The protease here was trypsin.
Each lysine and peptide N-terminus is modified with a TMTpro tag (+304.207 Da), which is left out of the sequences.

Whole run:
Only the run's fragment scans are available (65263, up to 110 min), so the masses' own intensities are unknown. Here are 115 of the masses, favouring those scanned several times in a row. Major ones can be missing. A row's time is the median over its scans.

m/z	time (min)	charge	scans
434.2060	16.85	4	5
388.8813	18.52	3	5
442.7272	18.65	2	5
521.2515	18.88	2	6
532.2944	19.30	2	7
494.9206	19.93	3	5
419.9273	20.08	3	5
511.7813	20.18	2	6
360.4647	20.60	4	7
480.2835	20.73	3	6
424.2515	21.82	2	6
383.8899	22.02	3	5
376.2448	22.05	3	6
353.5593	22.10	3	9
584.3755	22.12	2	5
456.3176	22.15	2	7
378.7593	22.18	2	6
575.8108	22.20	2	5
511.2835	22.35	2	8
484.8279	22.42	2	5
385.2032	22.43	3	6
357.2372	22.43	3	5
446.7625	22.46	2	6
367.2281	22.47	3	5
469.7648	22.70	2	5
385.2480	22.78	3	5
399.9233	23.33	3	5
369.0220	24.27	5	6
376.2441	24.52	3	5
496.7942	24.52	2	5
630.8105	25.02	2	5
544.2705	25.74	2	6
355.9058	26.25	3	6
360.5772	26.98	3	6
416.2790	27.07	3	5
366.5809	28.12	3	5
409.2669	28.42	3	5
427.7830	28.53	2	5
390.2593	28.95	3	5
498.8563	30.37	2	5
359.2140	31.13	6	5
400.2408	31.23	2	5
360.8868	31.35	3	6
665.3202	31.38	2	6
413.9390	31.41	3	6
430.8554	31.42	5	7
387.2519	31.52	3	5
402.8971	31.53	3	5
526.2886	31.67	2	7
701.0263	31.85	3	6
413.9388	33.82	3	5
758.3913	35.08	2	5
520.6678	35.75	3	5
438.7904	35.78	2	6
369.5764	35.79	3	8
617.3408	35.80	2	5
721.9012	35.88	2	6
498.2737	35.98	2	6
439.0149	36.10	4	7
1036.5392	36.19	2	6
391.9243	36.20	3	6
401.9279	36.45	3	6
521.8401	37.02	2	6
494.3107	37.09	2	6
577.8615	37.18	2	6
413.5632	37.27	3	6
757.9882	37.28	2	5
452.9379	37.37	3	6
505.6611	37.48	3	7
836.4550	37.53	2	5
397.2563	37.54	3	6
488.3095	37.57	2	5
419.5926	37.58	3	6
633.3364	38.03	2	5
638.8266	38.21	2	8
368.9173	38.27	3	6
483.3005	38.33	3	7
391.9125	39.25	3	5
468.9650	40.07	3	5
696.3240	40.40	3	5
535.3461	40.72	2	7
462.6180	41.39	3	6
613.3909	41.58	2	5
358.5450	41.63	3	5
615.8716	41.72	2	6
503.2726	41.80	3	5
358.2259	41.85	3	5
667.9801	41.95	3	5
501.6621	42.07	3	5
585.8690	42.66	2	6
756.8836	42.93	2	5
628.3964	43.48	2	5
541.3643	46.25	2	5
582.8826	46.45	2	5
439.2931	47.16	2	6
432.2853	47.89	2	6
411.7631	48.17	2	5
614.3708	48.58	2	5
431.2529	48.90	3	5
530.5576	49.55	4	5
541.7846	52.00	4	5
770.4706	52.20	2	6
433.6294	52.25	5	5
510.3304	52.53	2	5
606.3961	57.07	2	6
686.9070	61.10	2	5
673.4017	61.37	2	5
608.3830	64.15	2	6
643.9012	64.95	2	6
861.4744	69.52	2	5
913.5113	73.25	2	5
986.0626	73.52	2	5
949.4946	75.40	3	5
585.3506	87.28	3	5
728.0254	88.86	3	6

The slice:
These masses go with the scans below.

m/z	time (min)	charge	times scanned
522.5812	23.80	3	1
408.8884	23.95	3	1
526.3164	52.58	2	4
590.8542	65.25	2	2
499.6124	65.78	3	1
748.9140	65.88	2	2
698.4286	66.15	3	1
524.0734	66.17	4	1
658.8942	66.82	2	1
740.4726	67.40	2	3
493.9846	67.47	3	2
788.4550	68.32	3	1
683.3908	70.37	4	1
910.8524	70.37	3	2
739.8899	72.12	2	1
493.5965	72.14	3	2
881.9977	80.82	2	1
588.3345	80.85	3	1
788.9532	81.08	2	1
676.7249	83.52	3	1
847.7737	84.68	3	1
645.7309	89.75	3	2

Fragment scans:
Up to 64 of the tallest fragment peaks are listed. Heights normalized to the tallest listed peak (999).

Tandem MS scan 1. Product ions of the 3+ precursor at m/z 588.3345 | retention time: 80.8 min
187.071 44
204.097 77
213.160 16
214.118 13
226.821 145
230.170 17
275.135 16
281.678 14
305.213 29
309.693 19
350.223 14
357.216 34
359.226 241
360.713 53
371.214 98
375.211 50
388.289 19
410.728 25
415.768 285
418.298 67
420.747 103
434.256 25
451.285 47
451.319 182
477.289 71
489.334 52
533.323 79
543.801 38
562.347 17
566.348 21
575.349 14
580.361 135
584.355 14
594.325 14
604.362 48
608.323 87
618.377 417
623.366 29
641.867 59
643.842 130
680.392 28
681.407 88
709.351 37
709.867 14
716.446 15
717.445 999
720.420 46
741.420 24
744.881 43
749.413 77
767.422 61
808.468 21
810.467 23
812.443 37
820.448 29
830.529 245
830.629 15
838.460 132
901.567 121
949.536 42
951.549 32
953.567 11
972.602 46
Assigned peaks: 451.32 y1 +K, 580.36 y2 +E, 681.41 y3 +T, 812.44 y4 +M, 434.26 b1 +E, 533.32 b2 +V, 680.39 b3 +F, 767.42 b4 +S, 838.46 b5 +A, 951.55 b6 +I, 562.35 y2-H2O, 281.68 y2-H2O++, 749.41 b4-H2O, 820.45 b5-H2O, 810.47 a5, 305.21 intact tag
Top hit: EVFSAIMTEK [confident]

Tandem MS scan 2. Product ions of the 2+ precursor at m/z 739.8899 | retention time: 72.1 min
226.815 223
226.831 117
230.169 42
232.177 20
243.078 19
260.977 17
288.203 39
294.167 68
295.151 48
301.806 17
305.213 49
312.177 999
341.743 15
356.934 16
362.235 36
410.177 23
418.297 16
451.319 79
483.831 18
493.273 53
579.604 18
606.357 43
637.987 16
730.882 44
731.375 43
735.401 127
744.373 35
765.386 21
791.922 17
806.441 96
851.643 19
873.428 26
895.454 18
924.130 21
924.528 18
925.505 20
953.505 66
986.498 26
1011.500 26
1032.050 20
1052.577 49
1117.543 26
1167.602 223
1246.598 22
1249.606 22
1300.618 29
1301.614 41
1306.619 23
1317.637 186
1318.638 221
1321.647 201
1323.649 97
Assigned peaks: 312.18 y2 +HR, 744.37 y6, 873.43 y7 +E, 986.50 y8 +L, 1117.54 y9 +M, 362.24 b1 +G, 493.27 b2 +M, 606.36 b3 +L, 735.40 b4 +E, 806.44 b5 +A, 953.51 b6 +F, 1052.58 b7 +V, 1167.60 b8 +D, 294.17 y2-H2O, 295.15 y2-NH3, 410.18 y3-NH3, 925.51 a6, 730.88 p-H2O++, 731.38 p-NH3++, 305.21 intact tag
Top hit: GMLEAFVDHR [confident]

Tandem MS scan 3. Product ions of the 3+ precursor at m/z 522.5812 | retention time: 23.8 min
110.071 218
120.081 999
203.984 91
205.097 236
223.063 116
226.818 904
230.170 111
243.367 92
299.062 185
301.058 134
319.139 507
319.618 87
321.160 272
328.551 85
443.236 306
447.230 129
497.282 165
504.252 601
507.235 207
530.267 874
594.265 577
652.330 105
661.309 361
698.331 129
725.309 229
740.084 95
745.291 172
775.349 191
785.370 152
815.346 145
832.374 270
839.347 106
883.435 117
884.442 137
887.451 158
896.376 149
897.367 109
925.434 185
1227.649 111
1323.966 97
Assigned peaks: 447.23 y5, 504.25 y6 +G, 321.16 y7++ +H, 698.33 y8 +G, 785.37 y9 +S, 652.33 b3 +TDM, 925.43 b6 +ESG, 897.37 y10-NH3, 110.07 imm H
Top hit: TDMESGHGGASGR [confident]

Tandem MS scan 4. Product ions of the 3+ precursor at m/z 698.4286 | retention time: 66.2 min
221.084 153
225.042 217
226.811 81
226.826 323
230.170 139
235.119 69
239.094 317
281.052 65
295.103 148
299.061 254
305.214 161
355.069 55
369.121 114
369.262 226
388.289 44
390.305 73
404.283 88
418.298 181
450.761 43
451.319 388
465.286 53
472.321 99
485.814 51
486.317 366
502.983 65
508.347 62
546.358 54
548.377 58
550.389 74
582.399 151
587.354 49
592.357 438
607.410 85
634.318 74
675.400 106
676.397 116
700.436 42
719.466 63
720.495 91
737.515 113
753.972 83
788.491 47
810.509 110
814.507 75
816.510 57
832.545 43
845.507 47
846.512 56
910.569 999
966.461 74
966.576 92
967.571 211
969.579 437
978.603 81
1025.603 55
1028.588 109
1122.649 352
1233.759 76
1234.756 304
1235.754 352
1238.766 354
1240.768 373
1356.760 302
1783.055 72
Assigned peaks: 587.35 y5, 700.44 y6 +L, 910.57 y8 +PL, 1025.60 y9 +D, 1122.65 y10 +P, 1356.76 y12 +PH, 737.52 b1 +K, 369.26 b1++, 486.32 b3++ +PH, 592.36 b5++ +PD, 753.97 b8++ +PLL, 810.51 b9++ +L, 305.21 intact tag
Top hit: KPHPDPLLLVAER [confident]
Probably co-isolated: LQELGVK (2+), giving 451.32 y1, 546.36 b2, 550.39 y2, 607.41 y3, 675.40 b3, 720.50 y4, 845.51 b5

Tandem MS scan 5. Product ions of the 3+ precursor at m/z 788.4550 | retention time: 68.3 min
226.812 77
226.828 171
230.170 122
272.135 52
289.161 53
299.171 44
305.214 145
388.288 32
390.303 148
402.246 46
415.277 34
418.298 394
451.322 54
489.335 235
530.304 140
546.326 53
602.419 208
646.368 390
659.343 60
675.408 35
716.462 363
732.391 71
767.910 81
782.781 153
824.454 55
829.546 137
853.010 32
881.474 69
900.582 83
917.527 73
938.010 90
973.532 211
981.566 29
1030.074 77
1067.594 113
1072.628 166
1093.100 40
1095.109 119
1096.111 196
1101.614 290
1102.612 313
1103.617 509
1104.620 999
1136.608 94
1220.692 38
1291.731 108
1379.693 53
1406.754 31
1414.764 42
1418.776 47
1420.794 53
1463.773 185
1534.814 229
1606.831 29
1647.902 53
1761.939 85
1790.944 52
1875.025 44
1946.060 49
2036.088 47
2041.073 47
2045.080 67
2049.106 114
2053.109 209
Assigned peaks: 289.16 y2 +NR, 402.25 y3 +I, 530.30 y4 +Q, 659.34 y5 +E, 546.33 y6++ +K, 1220.69 y7 +E, 1291.73 y8 +A, 646.37 y8++, 1406.75 y9 +D, 1463.77 y10 +G, 732.39 y10++, 1534.81 y11 +A, 767.91 y11++, 1647.90 y12 +I, 824.45 y12++, 1761.94 y13 +N, 881.47 y13++, 1875.03 y14 +L, 938.01 y14++, 1946.06 y15 +A, 973.53 y15++, 418.30 b1 +I, 489.34 b2 +A, 602.42 b3 +L, 716.46 b4 +N, 829.55 b5 +I, 900.58 b6 +A, 1072.63 b8 +GD, 853.01 b11++ +AEK, 917.53 b12++ +E, 981.57 b13++ +Q, 272.14 y2-NH3, 390.30 a1, 782.78 p-NH3+++, 299.17 int(ALN), 305.21 intact tag
Top hit: IALNIAGDAEKEQINR [fairly confident]

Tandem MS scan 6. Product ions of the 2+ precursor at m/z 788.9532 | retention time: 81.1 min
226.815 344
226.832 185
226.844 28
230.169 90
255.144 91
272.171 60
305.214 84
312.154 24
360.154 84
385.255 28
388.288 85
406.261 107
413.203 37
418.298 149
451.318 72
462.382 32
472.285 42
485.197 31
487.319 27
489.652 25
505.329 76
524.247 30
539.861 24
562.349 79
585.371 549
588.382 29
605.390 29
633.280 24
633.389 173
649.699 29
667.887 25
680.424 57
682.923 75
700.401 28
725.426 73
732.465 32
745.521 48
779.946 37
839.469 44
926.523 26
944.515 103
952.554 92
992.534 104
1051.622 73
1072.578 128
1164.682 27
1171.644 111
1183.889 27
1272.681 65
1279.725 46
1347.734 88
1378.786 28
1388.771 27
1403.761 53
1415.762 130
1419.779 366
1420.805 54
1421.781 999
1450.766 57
Assigned peaks: 272.17 y2 +PR, 385.26 y3 +L, 472.29 y4 +S, 585.37 y5 +L, 700.40 y6 +D, 944.52 y8 +PF, 1072.58 y10 +GA, 1171.64 y11 +V, 406.26 b1 +T, 505.33 b2 +V, 562.35 b3 +G, 633.39 b4 +A, 992.53 b7 +PFD, 255.14 y2-NH3, 487.32 b2-H2O, 605.39 a4, 779.95 p-H2O++, 360.15 int(PFD), 305.21 intact tag
Top hit: TVGAPFDLSLPR [confident]

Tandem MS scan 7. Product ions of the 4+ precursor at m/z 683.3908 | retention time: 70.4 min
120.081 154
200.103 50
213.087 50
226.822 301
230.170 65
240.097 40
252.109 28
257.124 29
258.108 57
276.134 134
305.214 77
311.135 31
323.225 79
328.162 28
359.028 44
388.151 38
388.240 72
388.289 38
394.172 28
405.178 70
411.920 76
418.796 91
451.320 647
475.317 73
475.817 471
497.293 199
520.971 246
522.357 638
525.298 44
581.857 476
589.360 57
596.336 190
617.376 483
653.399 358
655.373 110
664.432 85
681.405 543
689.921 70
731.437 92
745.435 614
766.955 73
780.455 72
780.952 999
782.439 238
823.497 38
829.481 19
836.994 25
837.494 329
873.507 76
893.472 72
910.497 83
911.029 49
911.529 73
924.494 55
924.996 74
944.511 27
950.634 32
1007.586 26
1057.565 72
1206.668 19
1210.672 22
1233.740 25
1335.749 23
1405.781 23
Assigned peaks: 451.32 y1 +K, 522.36 y2 +A, 653.40 y3 +M, 782.44 y4 +E, 910.50 y5 +Q, 1057.57 y6 +F, 418.80 b2++ +VK, 950.63 b3 +N, 475.82 b3++, 581.86 b5++ +PD, 1233.74 b6 +A, 617.38 b6++, 681.41 b7++ +Q, 745.44 b8++ +Q, 780.95 b9++ +A, 837.49 b10++ +I, 911.03 b11++ +F, 893.47 y5-NH3, 200.10 int(AQ), 213.09 int(PD), 240.10 int(QE-H2O), 257.12 int(QQ), 258.11 int(QE), 276.13 int(FQ), 328.16 int(AQQ), 405.18 int(FQE), 120.08 imm F, 305.21 intact tag, 911.53 b11++ isotope
Top hit: VKNPDAQQAIFQEMAK [confident]

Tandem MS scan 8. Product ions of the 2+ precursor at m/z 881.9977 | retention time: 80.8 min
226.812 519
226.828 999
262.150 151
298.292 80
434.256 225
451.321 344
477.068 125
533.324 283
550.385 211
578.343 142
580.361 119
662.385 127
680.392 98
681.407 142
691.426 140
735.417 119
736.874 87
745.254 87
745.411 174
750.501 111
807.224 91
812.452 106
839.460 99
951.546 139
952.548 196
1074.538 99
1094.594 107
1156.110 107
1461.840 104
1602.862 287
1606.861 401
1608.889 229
The same neutral mass as scan 1, in a different charge state and at about the same time. Recurring here: that scan's b1, b2, b3, b6, y1, y2, y3 and y4.
Assigned peaks: 451.32 y1 +K, 580.36 y2 +E, 681.41 y3 +T, 812.45 y4 +M, 434.26 b1 +E, 533.32 b2 +V, 680.39 b3 +F, 951.55 b6 +SAI, 662.39 b3-H2O
Top hit: EVFSAIMTEK [confident]

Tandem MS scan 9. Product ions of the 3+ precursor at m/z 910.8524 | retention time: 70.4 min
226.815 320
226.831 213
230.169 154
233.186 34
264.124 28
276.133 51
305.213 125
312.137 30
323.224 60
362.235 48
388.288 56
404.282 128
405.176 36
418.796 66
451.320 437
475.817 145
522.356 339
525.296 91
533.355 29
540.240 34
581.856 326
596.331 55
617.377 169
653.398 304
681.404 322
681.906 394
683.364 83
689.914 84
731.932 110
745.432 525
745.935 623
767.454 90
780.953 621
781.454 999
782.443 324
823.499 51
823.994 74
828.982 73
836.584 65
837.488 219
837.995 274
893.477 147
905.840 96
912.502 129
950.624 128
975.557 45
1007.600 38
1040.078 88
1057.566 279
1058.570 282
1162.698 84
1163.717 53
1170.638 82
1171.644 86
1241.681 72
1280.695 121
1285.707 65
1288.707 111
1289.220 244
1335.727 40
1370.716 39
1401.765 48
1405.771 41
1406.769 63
The same neutral mass as scan 7, in a different charge state and at about the same time. Shared peaks include scan 7's b8++, b9++, b10++, y1, y2, y3, y4 and y6.
Assigned peaks: 451.32 y1 +K, 522.36 y2 +A, 653.40 y3 +M, 782.44 y4 +E, 1057.57 y6 +FQ, 1170.64 y7 +I, 1241.68 y8 +A, 404.28 b1 +V, 836.58 b2 +K, 418.80 b2++, 950.62 b3 +N, 475.82 b3++, 1162.70 b5 +PD, 581.86 b5++, 617.38 b6++ +A, 681.40 b7++ +Q, 745.43 b8++ +Q, 780.95 b9++ +A, 837.49 b10++ +I, 893.48 y5-NH3, 828.98 b10-NH3++, 276.13 int(FQ), 405.18 int(FQE), 540.24 int(PDAQQ), 305.21 intact tag, 681.91 b7++ isotope, 745.94 b8++ isotope, 781.45 b9++ isotope, 838.00 b10++ isotope, 1058.57 y6 isotope, 1171.64 y7 isotope
Top hit: VKNPDAQQAIFQEMAK [confident]

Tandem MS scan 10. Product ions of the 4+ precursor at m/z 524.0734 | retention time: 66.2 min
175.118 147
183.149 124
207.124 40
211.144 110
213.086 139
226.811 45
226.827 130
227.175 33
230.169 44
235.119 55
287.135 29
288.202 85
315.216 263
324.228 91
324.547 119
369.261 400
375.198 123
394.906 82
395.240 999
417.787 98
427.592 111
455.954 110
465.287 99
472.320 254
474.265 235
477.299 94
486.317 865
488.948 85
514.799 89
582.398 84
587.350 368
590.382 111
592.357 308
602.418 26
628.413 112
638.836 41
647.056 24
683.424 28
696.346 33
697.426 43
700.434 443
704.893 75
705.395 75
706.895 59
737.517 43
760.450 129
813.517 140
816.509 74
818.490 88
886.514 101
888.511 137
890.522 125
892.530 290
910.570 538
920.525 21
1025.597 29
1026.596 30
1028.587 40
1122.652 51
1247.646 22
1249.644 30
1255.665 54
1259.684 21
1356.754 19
Same neutral mass as scan 4, at another charge and at about the same time. Shared peaks include that scan's b3++, b5++, y5, y6, y8, y9, y10 and y12.
Assigned peaks: 175.12 y1 +R, 375.20 y3 +AE, 474.27 y4 +V, 587.35 y5 +L, 700.43 y6 +L, 813.52 y7 +L, 910.57 y8 +P, 1025.60 y9 +D, 1122.65 y10 +P, 1356.75 y12 +PH, 737.52 b1 +K, 369.26 b1++, 417.79 b2++ +P, 486.32 b3++ +H, 324.55 b3+++, 592.36 b5++ +PD, 395.24 b5+++, 427.59 b6+++ +P, 697.43 b7++ +L, 465.29 b7+++, 287.14 y2-NH3, 183.15 int(PL-CO), 207.12 int(PH-CO), 211.14 int(PL), 213.09 int(PD), 227.18 int(LL), 235.12 int(PH), 324.23 int(PLL), 1026.60 y9 isotope
Top hit: KPHPDPLLLVAER [confident]

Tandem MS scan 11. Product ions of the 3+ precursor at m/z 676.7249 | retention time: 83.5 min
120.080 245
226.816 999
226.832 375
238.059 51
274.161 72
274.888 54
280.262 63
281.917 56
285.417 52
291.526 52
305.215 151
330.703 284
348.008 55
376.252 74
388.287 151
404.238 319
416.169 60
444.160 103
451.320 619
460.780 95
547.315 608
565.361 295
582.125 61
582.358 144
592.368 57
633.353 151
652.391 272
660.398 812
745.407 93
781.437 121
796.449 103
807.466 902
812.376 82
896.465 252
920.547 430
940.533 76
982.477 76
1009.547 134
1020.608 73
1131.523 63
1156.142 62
Assigned peaks: 451.32 y1 +K, 565.36 y2 +N, 652.39 y3 +S, 781.44 y4 +E, 896.47 y5 +D, 1009.55 y6 +L, 547.32 b2 +NQ, 660.40 b3 +L, 807.47 b4 +F, 920.55 b5 +I, 796.45 y11-H2O++, 120.08 imm F, 305.22 intact tag
Top hit: NQLFIVLDESNK [confident]

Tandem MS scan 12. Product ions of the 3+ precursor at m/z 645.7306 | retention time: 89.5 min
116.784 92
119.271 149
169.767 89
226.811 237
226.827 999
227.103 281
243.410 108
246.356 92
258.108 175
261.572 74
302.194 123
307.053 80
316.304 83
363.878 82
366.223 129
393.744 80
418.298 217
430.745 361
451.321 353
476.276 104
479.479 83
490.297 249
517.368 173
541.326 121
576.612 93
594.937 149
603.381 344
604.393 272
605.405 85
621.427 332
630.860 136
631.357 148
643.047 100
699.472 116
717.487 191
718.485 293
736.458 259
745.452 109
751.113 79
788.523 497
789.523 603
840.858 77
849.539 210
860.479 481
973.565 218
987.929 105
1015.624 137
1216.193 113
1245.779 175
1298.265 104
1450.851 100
Assigned peaks: 451.32 y1 +K, 621.43 y3 +GI, 736.46 y4 +D, 849.54 y5 +I, 490.30 b2 +NA, 603.38 b3 +L, 860.48 b5 +QE, 973.57 b6 +L
Top hit: NALQELIIDGIK [confident]

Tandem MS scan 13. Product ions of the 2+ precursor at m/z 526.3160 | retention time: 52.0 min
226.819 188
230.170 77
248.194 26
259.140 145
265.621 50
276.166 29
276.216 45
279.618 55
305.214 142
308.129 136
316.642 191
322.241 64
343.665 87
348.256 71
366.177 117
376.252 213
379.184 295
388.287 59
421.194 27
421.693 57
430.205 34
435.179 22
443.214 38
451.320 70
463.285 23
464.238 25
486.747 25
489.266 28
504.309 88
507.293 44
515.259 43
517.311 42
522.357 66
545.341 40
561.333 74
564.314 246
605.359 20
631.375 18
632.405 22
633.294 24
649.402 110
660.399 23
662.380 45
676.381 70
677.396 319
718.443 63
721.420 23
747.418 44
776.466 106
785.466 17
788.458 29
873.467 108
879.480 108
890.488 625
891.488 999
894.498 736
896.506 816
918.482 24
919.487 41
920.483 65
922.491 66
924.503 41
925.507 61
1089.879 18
Assigned peaks: 276.17 y2 +TR, 545.34 y5 +GLV, 676.38 y6 +M, 376.25 b1 +A, 507.29 b2 +M, 564.31 b3 +G, 677.40 b4 +L, 776.47 b5 +V, 259.14 y2-NH3, 348.26 a1, 649.40 a4, 517.31 p-H2O++, 305.21 intact tag
Top hit: AMGLVTR [tentative]

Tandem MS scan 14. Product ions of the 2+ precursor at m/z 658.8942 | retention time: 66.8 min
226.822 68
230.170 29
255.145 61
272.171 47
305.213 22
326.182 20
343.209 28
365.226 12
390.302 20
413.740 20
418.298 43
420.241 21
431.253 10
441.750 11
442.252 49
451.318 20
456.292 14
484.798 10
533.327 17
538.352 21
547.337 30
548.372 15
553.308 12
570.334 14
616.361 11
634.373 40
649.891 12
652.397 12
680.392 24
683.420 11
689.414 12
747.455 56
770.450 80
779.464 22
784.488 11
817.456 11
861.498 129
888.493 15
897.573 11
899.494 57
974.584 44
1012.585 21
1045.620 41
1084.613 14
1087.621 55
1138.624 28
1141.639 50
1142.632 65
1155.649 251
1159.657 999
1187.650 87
Assigned peaks: 272.17 y2 +PR, 343.21 y3 +A, 456.29 y4 +I, 570.33 y5 +N, 683.42 y6 +L, 770.45 y7 +S, 899.49 y8 +E, 418.30 b1 +L, 547.34 b2 +E, 634.37 b3 +S, 747.46 b4 +L, 861.50 b5 +N, 974.58 b6 +I, 1045.62 b7 +A, 255.15 y2-NH3, 326.18 y3-NH3, 553.31 y5-NH3, 616.36 b3-H2O, 390.30 a1, 649.89 p-H2O++, 305.21 intact tag
Top hit: LESLNIAPR [confident]

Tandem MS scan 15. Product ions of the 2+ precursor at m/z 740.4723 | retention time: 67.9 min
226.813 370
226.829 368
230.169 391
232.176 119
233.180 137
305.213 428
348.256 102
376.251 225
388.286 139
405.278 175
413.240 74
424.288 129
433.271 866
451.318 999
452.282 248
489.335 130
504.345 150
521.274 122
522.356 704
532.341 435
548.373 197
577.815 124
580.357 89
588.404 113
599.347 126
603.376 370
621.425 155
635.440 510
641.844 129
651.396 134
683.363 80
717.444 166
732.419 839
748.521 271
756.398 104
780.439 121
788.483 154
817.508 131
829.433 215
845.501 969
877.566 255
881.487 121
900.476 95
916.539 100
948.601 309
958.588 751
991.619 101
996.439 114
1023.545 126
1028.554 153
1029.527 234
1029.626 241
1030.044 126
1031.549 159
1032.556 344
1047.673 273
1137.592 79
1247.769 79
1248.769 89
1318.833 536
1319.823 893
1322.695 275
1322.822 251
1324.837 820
Assigned peaks: 451.32 y1 +K, 522.36 y2 +A, 635.44 y3 +I, 748.52 y4 +L, 877.57 y5 +E, 948.60 y6 +A, 1047.67 y7 +V, 433.27 b1 +Q, 532.34 b2 +V, 603.38 b3 +A, 732.42 b4 +E, 845.50 b5 +L, 958.59 b6 +I, 1029.63 b7 +A, 405.28 a1, 504.35 a2, 817.51 a5, 413.24 int(VAEL), 305.21 intact tag
Top hit: QVAELIAK [confident]
Probably co-isolated: AIVEAAGLK (2+), giving 489.34 b2, 588.40 b3, 621.43 y3, 717.44 b4, 788.48 b5, 916.54 b7

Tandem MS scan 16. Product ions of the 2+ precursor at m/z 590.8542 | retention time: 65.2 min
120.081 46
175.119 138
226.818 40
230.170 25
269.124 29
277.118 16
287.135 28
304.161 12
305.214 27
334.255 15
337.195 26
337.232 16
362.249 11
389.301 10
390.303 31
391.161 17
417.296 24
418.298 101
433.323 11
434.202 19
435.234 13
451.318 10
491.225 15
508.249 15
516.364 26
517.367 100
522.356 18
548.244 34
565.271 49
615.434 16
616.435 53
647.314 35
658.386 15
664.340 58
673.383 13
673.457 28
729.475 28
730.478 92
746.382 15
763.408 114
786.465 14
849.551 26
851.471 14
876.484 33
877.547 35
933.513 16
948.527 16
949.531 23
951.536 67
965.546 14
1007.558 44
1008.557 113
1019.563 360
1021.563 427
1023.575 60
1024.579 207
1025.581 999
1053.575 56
Assigned peaks: 175.12 y1 +R, 304.16 y2 +E, 508.25 y4 +GF, 565.27 y5 +G, 664.34 y6 +V, 763.41 y7 +V, 418.30 b1 +L, 517.37 b2 +V, 616.44 b3 +V, 673.46 b4 +G, 730.48 b5 +G, 877.55 b6 +F, 287.14 y2-NH3, 434.20 y3-NH3, 491.23 y4-NH3, 548.24 y5-NH3, 647.31 y6-NH3, 746.38 y7-NH3, 390.30 a1, 849.55 a6, 391.16 int(GGFE), 120.08 imm F, 305.21 intact tag
Top hit: LVVGGFER [confident]

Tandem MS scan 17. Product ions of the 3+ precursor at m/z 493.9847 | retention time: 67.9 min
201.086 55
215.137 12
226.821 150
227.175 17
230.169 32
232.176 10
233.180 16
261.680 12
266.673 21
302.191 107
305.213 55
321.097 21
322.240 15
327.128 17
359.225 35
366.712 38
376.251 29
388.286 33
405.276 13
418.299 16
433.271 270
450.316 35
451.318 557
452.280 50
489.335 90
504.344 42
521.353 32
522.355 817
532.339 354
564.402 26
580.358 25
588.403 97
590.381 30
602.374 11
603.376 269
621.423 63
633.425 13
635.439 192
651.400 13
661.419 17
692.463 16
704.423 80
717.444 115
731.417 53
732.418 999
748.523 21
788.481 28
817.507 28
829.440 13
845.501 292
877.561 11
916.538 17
Same neutral mass as scan 15, at another charge and at about the same time. Shared peaks include that scan's b3, b4, b5, y1, y2, y3, y4 and y5.
Assigned peaks: 451.32 y1 +K, 522.36 y2 +A, 261.68 y2++, 635.44 y3 +I, 748.52 y4 +L, 877.56 y5 +E, 433.27 b1 +Q, 532.34 b2 +V, 603.38 b3 +A, 732.42 b4 +E, 845.50 b5 +L, 405.28 a1, 504.34 a2, 704.42 a4, 817.51 a5, 201.09 int(AE), 227.18 int(LI), 305.21 intact tag
Top hit: QVAELIAK [confident]

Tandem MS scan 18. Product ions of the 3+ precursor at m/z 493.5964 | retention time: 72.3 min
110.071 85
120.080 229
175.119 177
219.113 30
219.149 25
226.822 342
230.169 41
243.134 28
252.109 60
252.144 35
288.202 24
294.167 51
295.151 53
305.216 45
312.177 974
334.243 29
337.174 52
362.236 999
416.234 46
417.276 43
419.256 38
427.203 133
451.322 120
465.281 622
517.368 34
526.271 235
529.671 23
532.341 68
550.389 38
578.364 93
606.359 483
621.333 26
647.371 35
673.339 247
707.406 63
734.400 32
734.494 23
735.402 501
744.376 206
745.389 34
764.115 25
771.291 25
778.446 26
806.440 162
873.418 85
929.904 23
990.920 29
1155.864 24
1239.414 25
The same neutral mass as scan 2, in a different charge state and at about the same time. Shared peaks include that scan's b1, b3, b4, b5, y2, y6 and y7.
Assigned peaks: 175.12 y1 +R, 312.18 y2 +H, 427.20 y3 +D, 526.27 y4 +V, 673.34 y5 +F, 337.17 y5++, 744.38 y6 +A, 873.42 y7 +E, 362.24 b1 +G, 606.36 b3 +ML, 735.40 b4 +E, 806.44 b5 +A, 294.17 y2-H2O, 295.15 y2-NH3, 334.24 a1, 465.28 a2, 578.36 a3, 707.41 a4, 778.45 a5, 219.11 int(AF), 243.13 int(LE), 110.07 imm H, 120.08 imm F, 305.22 intact tag
Top hit: GMLEAFVDHR [confident]

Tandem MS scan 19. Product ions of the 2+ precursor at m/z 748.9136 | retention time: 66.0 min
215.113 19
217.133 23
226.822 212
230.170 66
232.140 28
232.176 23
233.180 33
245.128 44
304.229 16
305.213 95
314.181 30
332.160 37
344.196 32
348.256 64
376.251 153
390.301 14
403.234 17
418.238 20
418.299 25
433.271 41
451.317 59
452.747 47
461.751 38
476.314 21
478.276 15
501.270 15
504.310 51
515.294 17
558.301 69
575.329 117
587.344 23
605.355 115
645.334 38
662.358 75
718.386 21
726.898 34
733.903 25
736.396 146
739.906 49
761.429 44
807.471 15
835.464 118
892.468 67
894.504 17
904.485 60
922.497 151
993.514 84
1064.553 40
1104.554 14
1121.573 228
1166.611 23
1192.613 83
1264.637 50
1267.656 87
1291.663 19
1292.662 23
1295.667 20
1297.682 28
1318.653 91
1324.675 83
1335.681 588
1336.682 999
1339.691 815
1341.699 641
Assigned peaks: 232.14 y2 +GR, 478.28 y4 +FV, 575.33 y5 +P, 662.36 y6 +S, 761.43 y7 +V, 892.47 y8 +M, 993.51 y9 +T, 1064.55 y10 +A, 1121.57 y11 +G, 376.25 b1 +A, 433.27 b2 +G, 504.31 b3 +A, 605.36 b4 +T, 736.40 b5 +M, 835.46 b6 +V, 922.50 b7 +S, 1166.61 b9 +PF, 215.11 y2-NH3, 314.18 y3-NH3, 558.30 y5-NH3, 645.33 y6-NH3, 1104.55 y11-NH3, 587.34 b4-H2O, 718.39 b5-H2O, 904.49 b7-H2O, 348.26 a1, 476.31 a3, 807.47 a6, 894.50 a7, 739.91 p-H2O++, 332.16 int(SPF), 344.20 int(PFV), 305.21 intact tag
Top hit: AGATMVSPFVGR [confident]

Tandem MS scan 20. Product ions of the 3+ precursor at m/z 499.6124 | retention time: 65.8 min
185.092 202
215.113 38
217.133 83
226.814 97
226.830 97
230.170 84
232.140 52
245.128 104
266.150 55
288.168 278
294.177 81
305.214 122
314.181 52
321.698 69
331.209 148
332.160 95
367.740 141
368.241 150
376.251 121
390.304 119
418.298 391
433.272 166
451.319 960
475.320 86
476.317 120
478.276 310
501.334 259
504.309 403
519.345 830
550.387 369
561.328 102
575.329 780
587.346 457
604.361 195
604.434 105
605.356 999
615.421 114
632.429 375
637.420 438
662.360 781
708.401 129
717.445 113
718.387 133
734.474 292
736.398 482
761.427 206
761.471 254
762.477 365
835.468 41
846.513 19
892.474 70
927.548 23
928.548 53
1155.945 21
Same neutral mass as scan 19, in a different charge state and at about the same time. The peaks in common include that scan's b5, b6, y2, y4, y5, y6, y7 and y8.
Assigned peaks: 232.14 y2 +GR, 331.21 y3 +V, 478.28 y4 +F, 575.33 y5 +P, 288.17 y5++, 662.36 y6 +S, 761.43 y7 +V, 892.47 y8 +M, 376.25 b1 +A, 433.27 b2 +G, 504.31 b3 +A, 605.36 b4 +T, 736.40 b5 +M, 835.47 b6 +V, 215.11 y2-NH3, 314.18 y3-NH3, 587.35 b4-H2O, 718.39 b5-H2O, 476.32 a3, 708.40 a5, 185.09 int(SP), 217.13 int(PF-CO), 245.13 int(PF), 332.16 int(TMV), 305.21 intact tag
Top hit: AGATMVSPFVGR [confident]
Probably co-isolated: LTIEPSVK (3+), giving 451.32 y1, 519.35 b2, 550.39 y2, 632.43 b3, 637.42 y3, 734.47 y4, 761.47 b4

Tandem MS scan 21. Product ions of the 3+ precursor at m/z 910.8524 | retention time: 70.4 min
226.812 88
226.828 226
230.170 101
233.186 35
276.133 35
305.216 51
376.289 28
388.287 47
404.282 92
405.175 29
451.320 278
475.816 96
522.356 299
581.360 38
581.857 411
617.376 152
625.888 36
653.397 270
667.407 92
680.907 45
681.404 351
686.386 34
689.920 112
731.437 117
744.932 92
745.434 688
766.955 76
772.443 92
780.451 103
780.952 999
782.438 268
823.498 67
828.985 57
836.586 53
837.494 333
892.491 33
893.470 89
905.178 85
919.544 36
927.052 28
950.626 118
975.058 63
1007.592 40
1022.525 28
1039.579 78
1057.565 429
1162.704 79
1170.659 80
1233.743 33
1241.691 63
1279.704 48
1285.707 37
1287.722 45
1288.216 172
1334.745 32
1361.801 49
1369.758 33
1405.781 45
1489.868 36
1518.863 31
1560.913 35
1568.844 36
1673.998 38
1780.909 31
Same precursor as scan 9 and at about the same time. Recurring here: scan 9's b10++, y1, y2, y3, y4, y6, y7 and y8.
Assigned peaks: 451.32 y1 +K, 522.36 y2 +A, 653.40 y3 +M, 782.44 y4 +E, 1057.57 y6 +FQ, 1170.66 y7 +I, 1241.69 y8 +A, 1568.84 y11 +AQQ, 1780.91 y13 +PD, 404.28 b1 +V, 836.59 b2 +K, 950.63 b3 +N, 475.82 b3++, 1162.70 b5 +PD, 581.86 b5++, 1233.74 b6 +A, 617.38 b6++, 1361.80 b7 +Q, 681.40 b7++, 1489.87 b8 +Q, 745.43 b8++, 780.95 b9++ +A, 837.49 b10++ +I, 975.06 b12++ +FQ, 1039.58 b13++ +E, 892.49 y5-H2O, 893.47 y5-NH3, 772.44 b9-NH3++, 828.99 b10-NH3++, 376.29 a1, 905.18 p-NH3+++, 276.13 int(FQ), 405.18 int(FQE), 305.22 intact tag
Top hit: VKNPDAQQAIFQEMAK [confident]

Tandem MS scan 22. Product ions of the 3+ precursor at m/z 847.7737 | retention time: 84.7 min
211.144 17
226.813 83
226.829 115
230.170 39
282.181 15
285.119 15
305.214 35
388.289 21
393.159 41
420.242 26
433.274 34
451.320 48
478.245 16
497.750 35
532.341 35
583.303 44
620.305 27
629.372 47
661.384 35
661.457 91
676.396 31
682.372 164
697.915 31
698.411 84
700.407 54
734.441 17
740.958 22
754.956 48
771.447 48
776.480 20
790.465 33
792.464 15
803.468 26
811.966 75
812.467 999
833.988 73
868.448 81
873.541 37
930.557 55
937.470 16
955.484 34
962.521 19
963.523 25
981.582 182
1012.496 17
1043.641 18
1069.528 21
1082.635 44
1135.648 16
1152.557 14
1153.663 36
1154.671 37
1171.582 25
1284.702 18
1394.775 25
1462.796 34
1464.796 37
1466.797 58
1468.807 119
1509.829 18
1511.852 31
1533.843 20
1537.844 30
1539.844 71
Assigned peaks: 629.37 y7, 700.41 y8 +A, 771.45 y9 +A, 981.58 y11 +PL, 1082.64 y12 +T, 1153.66 y13 +A, 1284.70 y14 +M, 420.24 b1 +D, 583.30 b2 +Y, 682.37 b3 +V, 868.45 b4 +W, 955.48 b5 +S, 1012.50 b6 +G, 1069.53 b7 +G, 1135.65 y13-H2O, 937.47 b5-H2O, 1152.56 b8-H2O, 282.18 int(PLA), 305.21 intact tag, 1154.67 y13 isotope
Top hit: DYVWSGGTSMATPLAAGAAAIAR [confident]

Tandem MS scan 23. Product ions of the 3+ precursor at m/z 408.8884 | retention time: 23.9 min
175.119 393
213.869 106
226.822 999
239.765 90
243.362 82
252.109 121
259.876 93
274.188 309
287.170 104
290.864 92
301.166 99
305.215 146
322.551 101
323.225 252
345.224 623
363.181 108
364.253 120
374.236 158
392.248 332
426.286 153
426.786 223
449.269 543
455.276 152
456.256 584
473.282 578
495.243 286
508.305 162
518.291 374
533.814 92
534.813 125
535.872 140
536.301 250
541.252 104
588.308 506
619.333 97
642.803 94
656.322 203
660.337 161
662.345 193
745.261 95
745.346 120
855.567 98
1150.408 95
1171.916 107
Assigned peaks: 175.12 y1 +R, 274.19 y2 +V, 345.22 y3 +A, 473.28 y4 +Q, 588.31 y5 +D, 392.25 b1 +S, 449.27 b2 +G, 536.30 b3 +S, 455.28 y4-H2O, 456.26 y4-NH3, 518.29 b3-H2O, 619.33 b4-H2O, 364.25 a1, 508.31 a3, 305.22 intact tag
Top hit: SGSTDQAVR [confident]

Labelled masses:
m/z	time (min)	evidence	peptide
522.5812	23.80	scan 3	TDMESGHGGASGR
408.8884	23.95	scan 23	SGSTDQAVR
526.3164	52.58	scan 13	AMGLVTR (uncertain)
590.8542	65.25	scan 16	LVVGGFER
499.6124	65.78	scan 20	AGATMVSPFVGR
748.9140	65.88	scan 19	AGATMVSPFVGR
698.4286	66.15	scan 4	KPHPDPLLLVAER
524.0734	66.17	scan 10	KPHPDPLLLVAER
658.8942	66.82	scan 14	LESLNIAPR
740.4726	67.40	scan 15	QVAELIAK
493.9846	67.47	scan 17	QVAELIAK
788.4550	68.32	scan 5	IALNIAGDAEKEQINR
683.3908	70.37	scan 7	VKNPDAQQAIFQEMAK
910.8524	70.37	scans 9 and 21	VKNPDAQQAIFQEMAK
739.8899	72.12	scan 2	GMLEAFVDHR
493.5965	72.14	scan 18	GMLEAFVDHR
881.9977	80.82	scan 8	EVFSAIMTEK
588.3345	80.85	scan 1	EVFSAIMTEK
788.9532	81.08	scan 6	TVGAPFDLSLPR
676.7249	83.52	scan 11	NQLFIVLDESNK
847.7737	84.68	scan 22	DYVWSGGTSMATPLAAGAAAIAR
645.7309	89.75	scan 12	NALQELIIDGIK